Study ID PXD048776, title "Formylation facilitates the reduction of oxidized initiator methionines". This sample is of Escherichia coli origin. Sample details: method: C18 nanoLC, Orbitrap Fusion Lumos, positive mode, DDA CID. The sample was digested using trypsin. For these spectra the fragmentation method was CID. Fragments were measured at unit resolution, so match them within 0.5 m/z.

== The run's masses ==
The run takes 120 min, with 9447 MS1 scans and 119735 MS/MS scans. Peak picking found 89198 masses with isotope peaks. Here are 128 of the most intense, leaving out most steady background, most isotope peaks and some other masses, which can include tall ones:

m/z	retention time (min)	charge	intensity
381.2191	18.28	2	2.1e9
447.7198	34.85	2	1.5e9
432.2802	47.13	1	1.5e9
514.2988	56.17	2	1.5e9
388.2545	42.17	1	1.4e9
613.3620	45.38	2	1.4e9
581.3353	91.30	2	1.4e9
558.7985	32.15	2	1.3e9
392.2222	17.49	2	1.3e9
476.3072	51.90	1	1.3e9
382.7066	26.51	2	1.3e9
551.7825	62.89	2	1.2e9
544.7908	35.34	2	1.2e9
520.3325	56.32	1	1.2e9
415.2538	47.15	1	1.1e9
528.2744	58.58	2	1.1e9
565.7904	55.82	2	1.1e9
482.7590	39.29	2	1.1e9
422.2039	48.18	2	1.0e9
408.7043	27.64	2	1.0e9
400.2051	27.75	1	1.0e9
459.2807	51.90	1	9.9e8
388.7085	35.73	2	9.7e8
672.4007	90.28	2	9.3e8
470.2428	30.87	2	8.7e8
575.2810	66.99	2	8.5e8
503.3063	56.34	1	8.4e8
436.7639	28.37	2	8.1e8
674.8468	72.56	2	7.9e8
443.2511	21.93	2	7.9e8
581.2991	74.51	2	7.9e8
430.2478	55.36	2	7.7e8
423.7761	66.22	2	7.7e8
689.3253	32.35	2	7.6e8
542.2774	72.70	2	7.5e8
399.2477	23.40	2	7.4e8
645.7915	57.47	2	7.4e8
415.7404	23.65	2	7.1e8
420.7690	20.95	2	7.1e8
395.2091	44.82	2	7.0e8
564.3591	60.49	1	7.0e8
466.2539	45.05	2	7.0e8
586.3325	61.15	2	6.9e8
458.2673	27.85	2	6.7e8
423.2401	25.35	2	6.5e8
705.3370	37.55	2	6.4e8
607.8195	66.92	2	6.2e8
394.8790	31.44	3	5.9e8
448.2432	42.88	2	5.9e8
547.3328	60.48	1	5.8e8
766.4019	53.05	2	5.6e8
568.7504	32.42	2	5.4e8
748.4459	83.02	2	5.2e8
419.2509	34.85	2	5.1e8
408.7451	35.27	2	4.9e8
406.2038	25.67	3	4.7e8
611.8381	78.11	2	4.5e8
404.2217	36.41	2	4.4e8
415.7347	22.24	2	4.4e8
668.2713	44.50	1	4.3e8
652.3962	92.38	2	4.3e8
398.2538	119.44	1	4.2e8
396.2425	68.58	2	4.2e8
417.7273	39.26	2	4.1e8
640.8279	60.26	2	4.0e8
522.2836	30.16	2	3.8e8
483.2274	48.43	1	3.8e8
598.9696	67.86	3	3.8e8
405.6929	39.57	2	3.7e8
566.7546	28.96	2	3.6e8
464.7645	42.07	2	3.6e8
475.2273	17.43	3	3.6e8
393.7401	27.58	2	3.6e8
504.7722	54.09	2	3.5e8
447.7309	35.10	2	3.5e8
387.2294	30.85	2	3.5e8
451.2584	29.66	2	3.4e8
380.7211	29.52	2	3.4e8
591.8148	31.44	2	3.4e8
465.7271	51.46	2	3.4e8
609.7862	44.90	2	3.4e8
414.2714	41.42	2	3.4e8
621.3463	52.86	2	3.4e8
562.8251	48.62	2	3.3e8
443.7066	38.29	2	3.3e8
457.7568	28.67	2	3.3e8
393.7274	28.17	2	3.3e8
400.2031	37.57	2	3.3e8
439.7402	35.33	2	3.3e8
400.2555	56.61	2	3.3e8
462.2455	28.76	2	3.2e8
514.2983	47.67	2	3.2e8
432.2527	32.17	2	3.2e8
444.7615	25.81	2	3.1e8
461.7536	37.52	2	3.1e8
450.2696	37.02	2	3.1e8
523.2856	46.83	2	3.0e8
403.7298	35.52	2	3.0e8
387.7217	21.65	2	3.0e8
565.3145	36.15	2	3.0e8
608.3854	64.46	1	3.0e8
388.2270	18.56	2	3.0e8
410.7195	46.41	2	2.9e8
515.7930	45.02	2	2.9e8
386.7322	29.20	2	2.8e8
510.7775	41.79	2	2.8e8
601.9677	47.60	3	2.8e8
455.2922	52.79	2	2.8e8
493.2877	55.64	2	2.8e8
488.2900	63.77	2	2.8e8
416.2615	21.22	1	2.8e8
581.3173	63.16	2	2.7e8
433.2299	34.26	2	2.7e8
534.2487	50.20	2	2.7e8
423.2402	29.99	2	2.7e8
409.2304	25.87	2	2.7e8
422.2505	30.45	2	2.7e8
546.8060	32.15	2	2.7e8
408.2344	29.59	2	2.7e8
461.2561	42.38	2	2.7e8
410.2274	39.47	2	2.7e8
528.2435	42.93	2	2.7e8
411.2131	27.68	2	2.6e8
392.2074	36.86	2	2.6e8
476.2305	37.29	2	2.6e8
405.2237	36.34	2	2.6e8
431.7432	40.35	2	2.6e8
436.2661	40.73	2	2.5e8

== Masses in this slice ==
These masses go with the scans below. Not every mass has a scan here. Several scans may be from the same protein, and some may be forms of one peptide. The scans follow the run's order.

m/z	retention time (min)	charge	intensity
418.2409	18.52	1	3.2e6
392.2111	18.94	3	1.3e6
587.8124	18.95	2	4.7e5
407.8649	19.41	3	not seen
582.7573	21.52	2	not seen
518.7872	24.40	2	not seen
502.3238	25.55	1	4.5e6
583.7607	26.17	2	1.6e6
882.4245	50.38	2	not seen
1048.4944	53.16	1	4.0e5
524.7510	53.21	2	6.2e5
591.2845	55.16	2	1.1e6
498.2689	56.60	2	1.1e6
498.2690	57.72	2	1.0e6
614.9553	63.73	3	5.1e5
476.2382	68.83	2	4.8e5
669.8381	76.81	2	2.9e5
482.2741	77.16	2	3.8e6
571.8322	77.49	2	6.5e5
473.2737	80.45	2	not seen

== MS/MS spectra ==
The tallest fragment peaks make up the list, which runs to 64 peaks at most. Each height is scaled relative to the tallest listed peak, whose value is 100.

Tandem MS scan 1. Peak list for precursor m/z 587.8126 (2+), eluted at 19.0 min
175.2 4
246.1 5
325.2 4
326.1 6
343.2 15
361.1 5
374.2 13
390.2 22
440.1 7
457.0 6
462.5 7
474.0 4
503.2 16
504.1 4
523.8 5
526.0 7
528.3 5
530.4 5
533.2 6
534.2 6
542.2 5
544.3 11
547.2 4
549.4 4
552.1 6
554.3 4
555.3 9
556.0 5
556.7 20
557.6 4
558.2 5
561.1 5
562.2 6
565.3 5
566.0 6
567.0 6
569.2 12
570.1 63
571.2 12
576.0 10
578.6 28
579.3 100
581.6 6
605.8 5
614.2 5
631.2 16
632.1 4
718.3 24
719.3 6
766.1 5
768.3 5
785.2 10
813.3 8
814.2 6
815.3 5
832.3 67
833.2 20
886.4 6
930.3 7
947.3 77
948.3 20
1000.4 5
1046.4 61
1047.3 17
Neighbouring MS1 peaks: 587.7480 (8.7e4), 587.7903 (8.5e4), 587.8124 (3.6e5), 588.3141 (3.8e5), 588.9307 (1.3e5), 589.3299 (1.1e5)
Leading candidate: KVDNSQITNR
Certainty: 0.99
Source protein: Uncharacterized protein YejA (yejA, P33913)
Annotation: 325.2 [b3-H2O+]; 326.1 [b3-NH3+]; 343.2 [b3+]; 390.2 [y3+]; 440.1 [b4-NH3+]; 457.0 [b4+]; 503.2 [y4+]; 504.1 [y4+ isotope]; 523.8 [y9++]; 544.3 [b5+]; 578.6 [parent-H2O++]; 614.2 [y5-NH3+]; 631.2 [y5+]; 632.1 [y5+ isotope]; 718.3 [y6+]; 719.3 [y6+ isotope]; 768.3 [b7-NH3+]; 785.2 [b7+]; 832.3 [y7+]; 833.2 [y7+ isotope]; 886.4 [b8+]; 930.3 [y8-NH3+]; 947.3 [y8+]; 948.3 [y8+ isotope]; 1000.4 [b9+]; 1046.4 [y9+]; 1047.3 [y9+ isotope]

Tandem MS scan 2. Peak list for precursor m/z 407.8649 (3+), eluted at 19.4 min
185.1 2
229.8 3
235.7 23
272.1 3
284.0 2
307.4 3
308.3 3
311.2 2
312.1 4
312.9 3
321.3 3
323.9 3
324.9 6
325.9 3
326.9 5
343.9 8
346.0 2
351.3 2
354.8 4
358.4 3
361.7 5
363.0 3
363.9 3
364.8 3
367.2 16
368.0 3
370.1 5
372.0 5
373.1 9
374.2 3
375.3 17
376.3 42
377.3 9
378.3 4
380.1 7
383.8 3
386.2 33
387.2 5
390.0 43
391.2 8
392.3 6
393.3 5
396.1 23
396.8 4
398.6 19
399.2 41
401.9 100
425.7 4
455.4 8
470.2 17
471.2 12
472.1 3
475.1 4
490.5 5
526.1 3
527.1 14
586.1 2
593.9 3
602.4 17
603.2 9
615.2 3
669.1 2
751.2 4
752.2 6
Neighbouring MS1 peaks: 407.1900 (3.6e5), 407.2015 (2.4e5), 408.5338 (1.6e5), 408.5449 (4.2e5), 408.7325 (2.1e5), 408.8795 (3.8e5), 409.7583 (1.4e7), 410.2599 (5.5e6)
Leading candidate: QNDLQAMHHK
Certainty: 0.75
Lower-ranked matches: anything else, probability 0.25
Source protein: Dihydroorotate dehydrogenase (quinone) (pyrD, P0A7E2), if the peptide is right
Annotation: 376.3 [y6++]; 401.9 [parent-H2O+++]; 470.2 [b8++]

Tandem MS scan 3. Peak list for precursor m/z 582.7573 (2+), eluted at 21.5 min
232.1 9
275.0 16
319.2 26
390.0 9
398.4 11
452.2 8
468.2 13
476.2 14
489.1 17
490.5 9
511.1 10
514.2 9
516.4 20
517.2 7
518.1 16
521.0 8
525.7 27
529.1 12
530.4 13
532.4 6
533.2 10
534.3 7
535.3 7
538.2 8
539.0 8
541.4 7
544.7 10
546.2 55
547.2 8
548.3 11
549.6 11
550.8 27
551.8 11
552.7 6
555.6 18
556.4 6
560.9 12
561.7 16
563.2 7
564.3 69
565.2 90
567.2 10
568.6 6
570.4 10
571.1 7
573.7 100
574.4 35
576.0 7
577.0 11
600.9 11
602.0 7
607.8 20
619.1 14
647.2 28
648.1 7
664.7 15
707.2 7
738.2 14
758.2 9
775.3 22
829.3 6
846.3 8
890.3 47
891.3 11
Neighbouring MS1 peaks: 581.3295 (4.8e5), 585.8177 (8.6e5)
Leading candidate: NC[Carbamidomethyl]DQTGGLSGR
Certainty: 0.99
Source protein: Dihydroorotate dehydrogenase (quinone) (pyrD, P0A7E2)
Annotation: 232.1 [y2+]; 275.0 [b2+]; 319.2 [y3+]; 390.0 [b3+]; 489.1 [y5+]; 518.1 [b4+]; 525.7 [y10++]; 546.2 [y6+]; 547.2 [y6+ isotope]; 573.7 [parent-H2O++]; 619.1 [b5+]; 647.2 [y7+]; 775.3 [y8+]; 829.3 [b8-NH3+]; 846.3 [b8+]; 890.3 [y9+]; 891.3 [y9+ isotope]

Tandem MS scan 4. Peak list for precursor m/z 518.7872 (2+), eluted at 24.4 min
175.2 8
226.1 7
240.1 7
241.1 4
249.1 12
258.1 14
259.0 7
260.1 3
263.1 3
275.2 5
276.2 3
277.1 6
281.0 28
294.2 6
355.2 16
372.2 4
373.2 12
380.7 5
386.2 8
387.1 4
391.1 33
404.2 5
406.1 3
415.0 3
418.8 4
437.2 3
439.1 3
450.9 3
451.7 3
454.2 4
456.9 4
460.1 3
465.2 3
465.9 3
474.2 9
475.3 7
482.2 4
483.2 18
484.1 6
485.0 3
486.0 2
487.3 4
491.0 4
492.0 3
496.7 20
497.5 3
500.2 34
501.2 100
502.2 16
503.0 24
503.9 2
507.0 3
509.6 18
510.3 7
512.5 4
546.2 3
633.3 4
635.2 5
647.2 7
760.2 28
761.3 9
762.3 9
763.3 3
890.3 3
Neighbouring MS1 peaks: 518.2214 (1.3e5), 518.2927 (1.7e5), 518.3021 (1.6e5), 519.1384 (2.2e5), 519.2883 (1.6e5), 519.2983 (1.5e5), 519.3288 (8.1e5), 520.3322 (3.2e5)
Leading candidate: YIIKDEQK
Certainty: 0.99
Source protein: Uncharacterized protein YejA (yejA, P33913)
Annotation: 249.1 [a2+]; 258.1 [y2-NH3+]; 275.2 [y2+]; 277.1 [b2+]; 372.2 [b3-H2O+]; 386.2 [y3-H2O+]; 404.2 [y3+]; 500.2 [b4-H2O+]; 501.2 [b4-NH3+ or y4-H2O+]; 509.6 [parent-H2O++]; 633.3 [b5+]; 647.2 [y5+]; 760.2 [y6+]; 761.3 [y6+ isotope]; 762.3 [b6+]; 763.3 [b6+ isotope]; 890.3 [b7+]

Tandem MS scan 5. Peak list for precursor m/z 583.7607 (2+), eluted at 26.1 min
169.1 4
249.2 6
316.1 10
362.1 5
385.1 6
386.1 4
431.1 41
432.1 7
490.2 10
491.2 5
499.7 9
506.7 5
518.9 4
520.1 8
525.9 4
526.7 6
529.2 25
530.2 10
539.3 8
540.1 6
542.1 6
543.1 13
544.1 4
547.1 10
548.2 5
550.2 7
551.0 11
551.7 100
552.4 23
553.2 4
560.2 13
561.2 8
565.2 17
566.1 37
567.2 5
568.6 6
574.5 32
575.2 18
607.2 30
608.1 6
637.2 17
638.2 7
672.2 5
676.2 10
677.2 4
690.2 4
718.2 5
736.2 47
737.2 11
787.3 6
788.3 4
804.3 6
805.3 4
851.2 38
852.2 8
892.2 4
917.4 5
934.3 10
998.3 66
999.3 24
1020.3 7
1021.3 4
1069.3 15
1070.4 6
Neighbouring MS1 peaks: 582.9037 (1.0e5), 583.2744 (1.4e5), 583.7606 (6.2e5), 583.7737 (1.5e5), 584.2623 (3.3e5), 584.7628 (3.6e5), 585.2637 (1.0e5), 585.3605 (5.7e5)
Leading candidate: PAFDEGM[Oxidation]QQK
Certainty: 0.99
Source protein: Dipeptidyl carboxypeptidase (dcp, P24171)
Annotation: 169.1 [b2+]; 316.1 [b3+]; 385.1 [y3-H2O+]; 431.1 [b4+]; 432.1 [b4+ isotope]; 499.7 [y8++]; 542.1 [b5-H2O+]; 550.2 [y4+]; 560.2 [b5+]; 574.5 [parent-H2O++]; 607.2 [y5+]; 608.1 [y5+ isotope]; 718.2 [y6-H2O+]; 736.2 [y6+]; 737.2 [y6+ isotope]; 851.2 [y7+]; 852.2 [y7+ isotope]; 892.2 [b8+]; 998.3 [y8+]; 999.3 [y8+ isotope]; 1020.3 [b9+]; 1021.3 [b9+ isotope]; 1069.3 [y9+]; 1070.4 [y9+ isotope]

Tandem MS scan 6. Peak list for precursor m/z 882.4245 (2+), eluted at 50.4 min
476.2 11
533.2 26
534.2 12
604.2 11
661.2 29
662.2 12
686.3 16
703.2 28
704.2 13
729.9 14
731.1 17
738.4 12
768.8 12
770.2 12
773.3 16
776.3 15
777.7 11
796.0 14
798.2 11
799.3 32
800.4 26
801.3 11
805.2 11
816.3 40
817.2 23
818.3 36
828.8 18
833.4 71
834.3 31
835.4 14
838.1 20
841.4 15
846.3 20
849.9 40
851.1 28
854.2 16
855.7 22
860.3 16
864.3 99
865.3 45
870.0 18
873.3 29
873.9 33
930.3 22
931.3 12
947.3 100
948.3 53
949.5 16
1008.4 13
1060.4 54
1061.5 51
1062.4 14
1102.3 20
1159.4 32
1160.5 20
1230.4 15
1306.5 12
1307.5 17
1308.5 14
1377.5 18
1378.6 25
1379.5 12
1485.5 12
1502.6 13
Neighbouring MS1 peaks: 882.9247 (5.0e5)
Leading candidate: GDNVAM[Oxidation]VINGDQGTISR at M+1
Certainty: 0.99
Source protein: Uncharacterized protein YfeY (yfeY, P76537)
Annotation: 476.2 [y4+]; 533.2 [y5+]; 534.2 [y5+ isotope]; 604.2 [b6+]; 661.2 [y6+]; 662.2 [y6+ isotope]; 703.2 [b7+]; 704.2 [b7+ isotope]; 776.3 [y7+]; 796.0 [y15++]; 798.2 [b8-H2O+]; 816.3 [b8+]; 817.2 [b8+ isotope]; 833.4 [y8+]; 834.3 [y8+ isotope]; 930.3 [b9+]; 931.3 [b9+ isotope]; 947.3 [y9+]; 948.3 [y9+ isotope]; 1060.4 [y10+]; 1102.3 [b11+]; 1159.4 [y11+]; 1160.5 [y11+ isotope]; 1230.4 [b12+]; 1306.5 [y12+]; 1377.5 [y13+]

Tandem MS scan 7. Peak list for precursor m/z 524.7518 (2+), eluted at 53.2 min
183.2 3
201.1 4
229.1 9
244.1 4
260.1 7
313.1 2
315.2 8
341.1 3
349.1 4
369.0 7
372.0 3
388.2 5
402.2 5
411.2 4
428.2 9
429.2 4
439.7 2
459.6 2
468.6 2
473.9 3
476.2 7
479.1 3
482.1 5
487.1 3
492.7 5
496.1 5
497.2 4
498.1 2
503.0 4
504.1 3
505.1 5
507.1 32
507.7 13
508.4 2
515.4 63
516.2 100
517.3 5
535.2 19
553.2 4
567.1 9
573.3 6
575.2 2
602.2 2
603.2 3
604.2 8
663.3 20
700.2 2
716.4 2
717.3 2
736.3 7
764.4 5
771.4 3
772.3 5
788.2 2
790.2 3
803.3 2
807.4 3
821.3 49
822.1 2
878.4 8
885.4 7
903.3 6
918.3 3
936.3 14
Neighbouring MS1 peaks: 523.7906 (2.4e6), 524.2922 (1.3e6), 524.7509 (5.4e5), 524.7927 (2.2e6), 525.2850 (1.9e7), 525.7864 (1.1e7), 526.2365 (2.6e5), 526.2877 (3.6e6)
Leading candidate: [Gln->pyro-Glu]-QQEIAFSDK
Certainty: 0.85
Lower-ranked matches: anything else, probability 0.15
Source protein: Lysine/arginine/ornithine-binding periplasmic protein (argT, P09551)
Annotation: 244.1 [y2-H2O+]; 341.1 [a3+]; 349.1 [y3+]; 369.0 [b3+]; 482.1 [b4+]; 516.2 [parent-H2O++]; 535.2 [b5-H2O+]; 553.2 [b5+]; 567.1 [y5+]; 663.3 [y6-NH3+]; 700.2 [b6+]; 885.4 [b8-NH3+]

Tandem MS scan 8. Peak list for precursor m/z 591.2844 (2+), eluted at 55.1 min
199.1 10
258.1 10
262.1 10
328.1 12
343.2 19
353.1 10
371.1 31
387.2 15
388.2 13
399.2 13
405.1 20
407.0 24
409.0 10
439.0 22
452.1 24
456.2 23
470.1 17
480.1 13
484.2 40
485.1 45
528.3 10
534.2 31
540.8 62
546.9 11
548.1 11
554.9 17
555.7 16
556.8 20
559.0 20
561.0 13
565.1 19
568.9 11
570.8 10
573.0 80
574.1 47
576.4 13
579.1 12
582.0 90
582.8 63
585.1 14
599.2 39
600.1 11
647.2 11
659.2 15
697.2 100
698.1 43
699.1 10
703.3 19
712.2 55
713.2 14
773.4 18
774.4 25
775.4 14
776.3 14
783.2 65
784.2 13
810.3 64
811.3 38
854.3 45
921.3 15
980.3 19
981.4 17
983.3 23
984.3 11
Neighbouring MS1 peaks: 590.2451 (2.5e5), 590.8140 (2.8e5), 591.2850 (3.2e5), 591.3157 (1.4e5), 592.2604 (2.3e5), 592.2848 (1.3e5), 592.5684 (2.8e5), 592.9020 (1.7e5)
Leading candidate: TPEAALNFM[Dioxidation]R
Certainty: 0.90
Source protein: Dipeptidyl carboxypeptidase (dcp, P24171)
Annotation: 199.1 [b2+]; 328.1 [b3+]; 371.1 [a4+]; 399.2 [b4+]; 452.1 [b5-H2O+]; 470.1 [b5+]; 485.1 [y3+]; 540.8 [y9++]; 582.0 [parent-H2O++]; 599.2 [y4+]; 600.1 [y4+ isotope]; 697.2 [b7+]; 698.1 [b7+ isotope]; 712.2 [y5+]; 713.2 [y5+ isotope]; 783.2 [y6+]; 784.2 [y6+ isotope]; 854.3 [y7+]; 983.3 [y8+]; 984.3 [y8+ isotope]

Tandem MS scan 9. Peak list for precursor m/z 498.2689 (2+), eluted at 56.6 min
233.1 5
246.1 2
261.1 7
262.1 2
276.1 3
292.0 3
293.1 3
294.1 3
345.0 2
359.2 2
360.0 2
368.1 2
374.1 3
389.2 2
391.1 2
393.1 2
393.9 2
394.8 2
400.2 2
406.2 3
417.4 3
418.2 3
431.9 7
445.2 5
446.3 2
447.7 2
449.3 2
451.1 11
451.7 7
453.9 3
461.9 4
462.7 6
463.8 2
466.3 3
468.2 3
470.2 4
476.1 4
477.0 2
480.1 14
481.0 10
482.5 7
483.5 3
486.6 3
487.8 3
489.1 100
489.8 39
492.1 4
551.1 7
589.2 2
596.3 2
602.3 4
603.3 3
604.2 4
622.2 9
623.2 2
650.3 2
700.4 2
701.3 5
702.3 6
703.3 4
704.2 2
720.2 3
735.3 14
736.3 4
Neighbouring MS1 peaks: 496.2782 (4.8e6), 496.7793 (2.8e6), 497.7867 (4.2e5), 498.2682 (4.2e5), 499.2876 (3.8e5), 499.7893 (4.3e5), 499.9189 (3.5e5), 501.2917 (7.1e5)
Leading candidate: LFIAGW[Dioxidation]TR
Certainty: 0.85
Lower-ranked matches: anything else, probability 0.15
Source protein: Dipeptidyl carboxypeptidase (dcp, P24171)
Annotation: 233.1 [a2+]; 261.1 [b2+]; 276.1 [y2+]; 374.1 [b3+]; 445.2 [b4+]; 476.1 [y3-H2O+]; 489.1 [parent-H2O++]; 551.1 [y4+]; 604.2 [y5-H2O+]; 622.2 [y5+]; 623.2 [y5+ isotope]; 702.3 [b6-H2O+]; 720.2 [b6+]; 735.3 [y6+]; 736.3 [y6+ isotope]

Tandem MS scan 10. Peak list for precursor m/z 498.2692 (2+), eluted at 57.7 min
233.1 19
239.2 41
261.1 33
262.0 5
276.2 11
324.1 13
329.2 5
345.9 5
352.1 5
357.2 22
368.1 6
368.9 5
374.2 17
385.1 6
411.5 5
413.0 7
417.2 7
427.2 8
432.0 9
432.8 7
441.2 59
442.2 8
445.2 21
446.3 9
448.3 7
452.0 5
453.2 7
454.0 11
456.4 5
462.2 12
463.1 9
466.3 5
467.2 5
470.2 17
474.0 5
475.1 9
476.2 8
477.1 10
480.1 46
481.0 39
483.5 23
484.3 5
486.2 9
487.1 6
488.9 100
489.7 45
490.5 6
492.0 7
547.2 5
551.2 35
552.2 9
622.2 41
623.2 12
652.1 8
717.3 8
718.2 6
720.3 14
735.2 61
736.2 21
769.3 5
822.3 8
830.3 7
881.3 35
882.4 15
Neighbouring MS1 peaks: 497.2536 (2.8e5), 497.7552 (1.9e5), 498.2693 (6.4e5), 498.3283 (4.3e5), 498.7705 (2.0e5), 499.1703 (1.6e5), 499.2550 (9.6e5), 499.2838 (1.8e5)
The same precursor as scan 9. Shared peaks include scan 9's b2+, b3+, b4+, b6+, y4+, y5+ and y6+.
Leading candidate: LFIAGW[Dioxidation]TR
Certainty: 0.85
Lower-ranked matches: anything else, probability 0.15
Source protein: Dipeptidyl carboxypeptidase (dcp, P24171)
Annotation: 233.1 [a2+]; 261.1 [b2+]; 276.2 [y2+ or y4++]; 368.1 [y6++]; 374.2 [b3+]; 417.2 [a4+]; 427.2 [b4-H2O+]; 445.2 [b4+]; 477.1 [y3-NH3+]; 488.9 [parent-H2O++]; 551.2 [y4+]; 552.2 [y4+ isotope]; 622.2 [y5+]; 623.2 [y5+ isotope]; 717.3 [y6-H2O+]; 720.3 [b6+]; 735.2 [y6+]; 736.2 [y6+ isotope]; 882.4 [y7+]

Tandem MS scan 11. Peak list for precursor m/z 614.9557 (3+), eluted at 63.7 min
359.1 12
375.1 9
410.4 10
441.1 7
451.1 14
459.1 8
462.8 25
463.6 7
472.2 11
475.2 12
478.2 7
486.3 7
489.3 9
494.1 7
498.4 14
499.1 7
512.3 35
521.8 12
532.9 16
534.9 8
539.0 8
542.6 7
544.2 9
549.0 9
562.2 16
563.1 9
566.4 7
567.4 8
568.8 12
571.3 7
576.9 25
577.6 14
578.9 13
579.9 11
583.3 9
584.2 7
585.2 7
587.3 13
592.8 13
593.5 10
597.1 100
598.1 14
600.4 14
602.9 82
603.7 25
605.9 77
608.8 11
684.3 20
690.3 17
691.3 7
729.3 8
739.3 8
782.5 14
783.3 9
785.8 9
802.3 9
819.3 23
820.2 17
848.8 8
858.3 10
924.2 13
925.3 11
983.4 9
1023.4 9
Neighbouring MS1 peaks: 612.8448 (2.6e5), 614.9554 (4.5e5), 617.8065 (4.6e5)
Leading candidate: SGGAWM[Oxidation]GNFVEQSTLNK at M+1
Certainty: 0.95
Source protein: Dipeptidyl carboxypeptidase (dcp, P24171)
Annotation: 441.1 [b5-H2O+]; 459.1 [b5+]; 462.8 [b9++]; 475.2 [y4+]; 512.3 [b10++]; 544.2 [y5-H2O+]; 562.2 [y5+]; 608.8 [parent-H2O+++]; 684.3 [b13++]; 690.3 [y6+]; 691.3 [y6+ isotope]; 819.3 [y7+]; 924.2 [b9+]; 1023.4 [b10+]

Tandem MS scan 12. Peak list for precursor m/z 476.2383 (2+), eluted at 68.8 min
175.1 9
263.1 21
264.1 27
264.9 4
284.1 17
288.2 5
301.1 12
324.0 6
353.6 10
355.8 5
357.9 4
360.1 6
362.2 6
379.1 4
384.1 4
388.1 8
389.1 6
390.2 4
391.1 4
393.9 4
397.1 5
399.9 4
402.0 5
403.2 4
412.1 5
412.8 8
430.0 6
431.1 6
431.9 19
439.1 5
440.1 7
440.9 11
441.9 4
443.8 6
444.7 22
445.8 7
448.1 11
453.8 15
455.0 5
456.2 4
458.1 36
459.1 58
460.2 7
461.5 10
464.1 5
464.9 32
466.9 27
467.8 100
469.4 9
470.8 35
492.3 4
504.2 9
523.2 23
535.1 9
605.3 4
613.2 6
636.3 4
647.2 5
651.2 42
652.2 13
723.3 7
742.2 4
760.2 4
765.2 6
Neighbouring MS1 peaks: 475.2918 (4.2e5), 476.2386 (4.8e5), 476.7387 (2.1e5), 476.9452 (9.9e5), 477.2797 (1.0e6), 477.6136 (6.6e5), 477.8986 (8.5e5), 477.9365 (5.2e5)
Leading candidate: WNFDTIR
Certainty: 0.99
Source protein: Uncharacterized protein YejA (yejA, P33913)
Annotation: 175.1 [y1+]; 284.1 [b2-NH3+]; 288.2 [y2+]; 301.1 [b2+]; 389.1 [y3+]; 431.1 [b3-NH3+]; 448.1 [b3+]; 504.2 [y4+]; 535.1 [a4+]; 647.2 [b5-NH3+]; 651.2 [y5+]; 652.2 [y5+ isotope]; 760.2 [b6-NH3+]; 765.2 [y6+]

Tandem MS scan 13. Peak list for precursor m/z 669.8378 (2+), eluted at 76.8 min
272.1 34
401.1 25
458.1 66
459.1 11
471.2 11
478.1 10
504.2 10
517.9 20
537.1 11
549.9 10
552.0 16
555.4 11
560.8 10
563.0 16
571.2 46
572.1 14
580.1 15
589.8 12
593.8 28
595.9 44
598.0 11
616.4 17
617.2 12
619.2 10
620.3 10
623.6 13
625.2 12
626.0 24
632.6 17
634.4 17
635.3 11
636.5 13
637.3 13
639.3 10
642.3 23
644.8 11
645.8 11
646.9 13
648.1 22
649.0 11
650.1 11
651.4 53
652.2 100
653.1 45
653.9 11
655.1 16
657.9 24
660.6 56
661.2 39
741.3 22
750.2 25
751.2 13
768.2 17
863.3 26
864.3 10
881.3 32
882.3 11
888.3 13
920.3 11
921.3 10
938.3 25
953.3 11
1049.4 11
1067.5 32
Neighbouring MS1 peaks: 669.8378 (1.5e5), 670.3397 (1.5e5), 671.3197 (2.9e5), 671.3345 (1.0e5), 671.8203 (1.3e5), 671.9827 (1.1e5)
Leading candidate: ESYAFAVLGEPR
Certainty: 0.99
Source protein: Uncharacterized protein YejA (yejA, P33913)
Annotation: 272.1 [y2+]; 401.1 [y3+]; 458.1 [y4+]; 459.1 [y4+ isotope]; 571.2 [y5+]; 572.1 [y5+ isotope]; 580.1 [b5-H2O+]; 598.0 [b5+]; 660.6 [parent-H2O++]; 741.3 [y7+]; 750.2 [b7-H2O+]; 751.2 [b7-H2O+ isotope]; 768.2 [b7+]; 863.3 [b8-H2O+]; 864.3 [b8-H2O+ isotope]; 881.3 [b8+]; 882.3 [b8+ isotope]; 888.3 [y8+]; 920.3 [b9-H2O+]; 1049.4 [b10-H2O+]; 1067.5 [b10+]

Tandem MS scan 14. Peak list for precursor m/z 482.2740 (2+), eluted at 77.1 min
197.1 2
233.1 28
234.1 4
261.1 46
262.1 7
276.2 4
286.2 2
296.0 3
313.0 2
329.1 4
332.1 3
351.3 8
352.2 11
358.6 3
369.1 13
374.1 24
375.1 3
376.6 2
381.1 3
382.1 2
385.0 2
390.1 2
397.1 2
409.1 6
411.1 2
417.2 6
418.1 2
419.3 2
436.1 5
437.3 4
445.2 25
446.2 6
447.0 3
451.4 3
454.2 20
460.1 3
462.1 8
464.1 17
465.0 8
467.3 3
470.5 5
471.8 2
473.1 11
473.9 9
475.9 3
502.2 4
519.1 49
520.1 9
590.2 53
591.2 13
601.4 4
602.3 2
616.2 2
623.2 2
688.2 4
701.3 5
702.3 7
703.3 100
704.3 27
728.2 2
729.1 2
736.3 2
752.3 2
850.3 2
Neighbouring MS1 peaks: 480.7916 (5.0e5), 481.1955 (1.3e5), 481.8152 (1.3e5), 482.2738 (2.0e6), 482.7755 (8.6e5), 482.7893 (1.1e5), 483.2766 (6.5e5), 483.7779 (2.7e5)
Against scan 9, the neutral mass is about 31.99 Da lighter. The peaks in common include scan 9's b2+, b3+, b4+ and y2+. Moved by the same mass: scan 9's b6+ to 688.2, y4+ to 519.1, y5+ to 590.2, y6+ to 703.3.
Leading candidate: LFIAGWTR
Certainty: 0.99
Source protein: Dipeptidyl carboxypeptidase (dcp, P24171)
Annotation: 233.1 [a2+]; 261.1 [b2+]; 276.2 [y2+]; 352.2 [y6++]; 374.1 [b3+]; 375.1 [b3+ isotope]; 445.2 [b4+]; 446.2 [b4+ isotope]; 462.1 [y3+]; 473.1 [parent-H2O++]; 519.1 [y4+]; 520.1 [y4+ isotope]; 590.2 [y5+]; 591.2 [y5+ isotope]; 688.2 [b6+]; 703.3 [y6+]; 704.3 [y6+ isotope]; 850.3 [y7+]

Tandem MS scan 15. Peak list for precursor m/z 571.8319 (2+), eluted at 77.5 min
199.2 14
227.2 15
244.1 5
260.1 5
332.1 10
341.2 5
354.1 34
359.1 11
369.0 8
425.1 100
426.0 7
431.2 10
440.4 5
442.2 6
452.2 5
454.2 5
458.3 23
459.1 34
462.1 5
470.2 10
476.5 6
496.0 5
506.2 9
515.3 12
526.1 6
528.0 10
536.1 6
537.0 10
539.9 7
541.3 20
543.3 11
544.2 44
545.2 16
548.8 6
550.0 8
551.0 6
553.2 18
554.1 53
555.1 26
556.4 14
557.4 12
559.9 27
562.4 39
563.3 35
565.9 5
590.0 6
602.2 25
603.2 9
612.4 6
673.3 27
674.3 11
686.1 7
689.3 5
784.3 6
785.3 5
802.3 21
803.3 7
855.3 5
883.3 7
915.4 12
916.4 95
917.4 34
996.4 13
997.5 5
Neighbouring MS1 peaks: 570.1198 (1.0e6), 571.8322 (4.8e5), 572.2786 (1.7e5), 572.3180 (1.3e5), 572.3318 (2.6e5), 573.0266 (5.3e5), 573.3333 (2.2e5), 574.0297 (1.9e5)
Leading candidate: LLNEAGWVLK
Certainty: 0.99
Source protein: Uncharacterized protein YejA (yejA, P33913)
Annotation: 199.2 [a2+]; 227.2 [b2+]; 260.1 [y2+]; 359.1 [y3+]; 442.2 [a4+]; 452.2 [b4-H2O+]; 459.1 [y8++]; 470.2 [b4+]; 515.3 [y9++]; 541.3 [b5+]; 545.2 [y4+]; 562.4 [parent-H2O++]; 602.2 [y5+]; 603.2 [y5+ isotope]; 673.3 [y6+]; 674.3 [y6+ isotope]; 802.3 [y7+]; 803.3 [y7+ isotope]; 883.3 [b8+]; 916.4 [y8+]; 917.4 [y8+ isotope]; 996.4 [b9+]; 997.5 [b9+ isotope]

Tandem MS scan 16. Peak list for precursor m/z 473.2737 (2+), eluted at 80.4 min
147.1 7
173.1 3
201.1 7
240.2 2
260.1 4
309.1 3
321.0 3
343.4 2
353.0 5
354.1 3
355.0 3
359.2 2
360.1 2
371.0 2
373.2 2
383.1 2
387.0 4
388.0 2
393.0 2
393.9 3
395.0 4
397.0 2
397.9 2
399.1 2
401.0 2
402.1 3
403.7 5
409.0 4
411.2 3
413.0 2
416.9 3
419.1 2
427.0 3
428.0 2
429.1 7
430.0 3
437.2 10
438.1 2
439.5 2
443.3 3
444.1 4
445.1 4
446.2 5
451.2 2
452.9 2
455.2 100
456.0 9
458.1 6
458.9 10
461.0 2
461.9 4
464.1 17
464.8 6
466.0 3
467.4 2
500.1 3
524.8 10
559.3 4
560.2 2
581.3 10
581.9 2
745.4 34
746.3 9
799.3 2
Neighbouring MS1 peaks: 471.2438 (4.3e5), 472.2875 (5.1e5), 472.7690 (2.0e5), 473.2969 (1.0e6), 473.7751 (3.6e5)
Leading candidate: AEWLSVLK
Certainty: 0.99
Source protein: UPF0294 protein YafD (yafD, P0A8U4)
Annotation: 147.1 [y1+]; 173.1 [a2+]; 201.1 [b2+]; 260.1 [y2+]; 387.0 [b3+]; 446.2 [y4+]; 464.1 [parent-H2O++]; 500.1 [b4+]; 559.3 [y5+]; 560.2 [y5+ isotope]; 745.4 [y6+]; 746.3 [y6+ isotope]; 799.3 [b7+]

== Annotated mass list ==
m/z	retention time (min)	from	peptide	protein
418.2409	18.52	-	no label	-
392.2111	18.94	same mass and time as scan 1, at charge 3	KVDNSQITNR	yejA
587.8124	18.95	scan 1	KVDNSQITNR	yejA
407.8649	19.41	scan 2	QNDLQAMHHK (uncertain)	pyrD, if the peptide is right
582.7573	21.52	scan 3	NC[Carbamidomethyl]DQTGGLSGR	pyrD
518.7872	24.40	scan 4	YIIKDEQK	yejA
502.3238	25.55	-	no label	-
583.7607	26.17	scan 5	PAFDEGM[Oxidation]QQK	dcp
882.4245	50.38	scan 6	GDNVAM[Oxidation]VINGDQGTISR at M+1	yfeY
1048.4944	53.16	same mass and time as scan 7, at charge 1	[Gln->pyro-Glu]-QQEIAFSDK	argT
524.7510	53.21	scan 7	[Gln->pyro-Glu]-QQEIAFSDK	argT
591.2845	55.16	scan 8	TPEAALNFM[Dioxidation]R	dcp
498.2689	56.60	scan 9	LFIAGW[Dioxidation]TR	dcp
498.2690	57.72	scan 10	LFIAGW[Dioxidation]TR	dcp
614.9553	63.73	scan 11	SGGAWM[Oxidation]GNFVEQSTLNK at M+1	dcp
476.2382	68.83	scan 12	WNFDTIR	yejA
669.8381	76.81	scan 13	ESYAFAVLGEPR	yejA
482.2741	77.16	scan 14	LFIAGWTR	dcp
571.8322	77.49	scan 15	LLNEAGWVLK	yejA
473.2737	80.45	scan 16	AEWLSVLK	yafD

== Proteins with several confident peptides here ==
- Scans 1, 4, 12, 13 and 15: 5 peptides of Uncharacterized protein YejA (yejA, P33913). These scans cover residues 24-35, 244-250, 293-300, 409-418 and 464-473 of its 604 residues.
- Scans 5, 8, 9, 10, 11 and 14: 4 peptides of Dipeptidyl carboxypeptidase (dcp, P24171). These scans cover residues 30-39, 242-249, 293-302 and 422-438 of its 681 residues.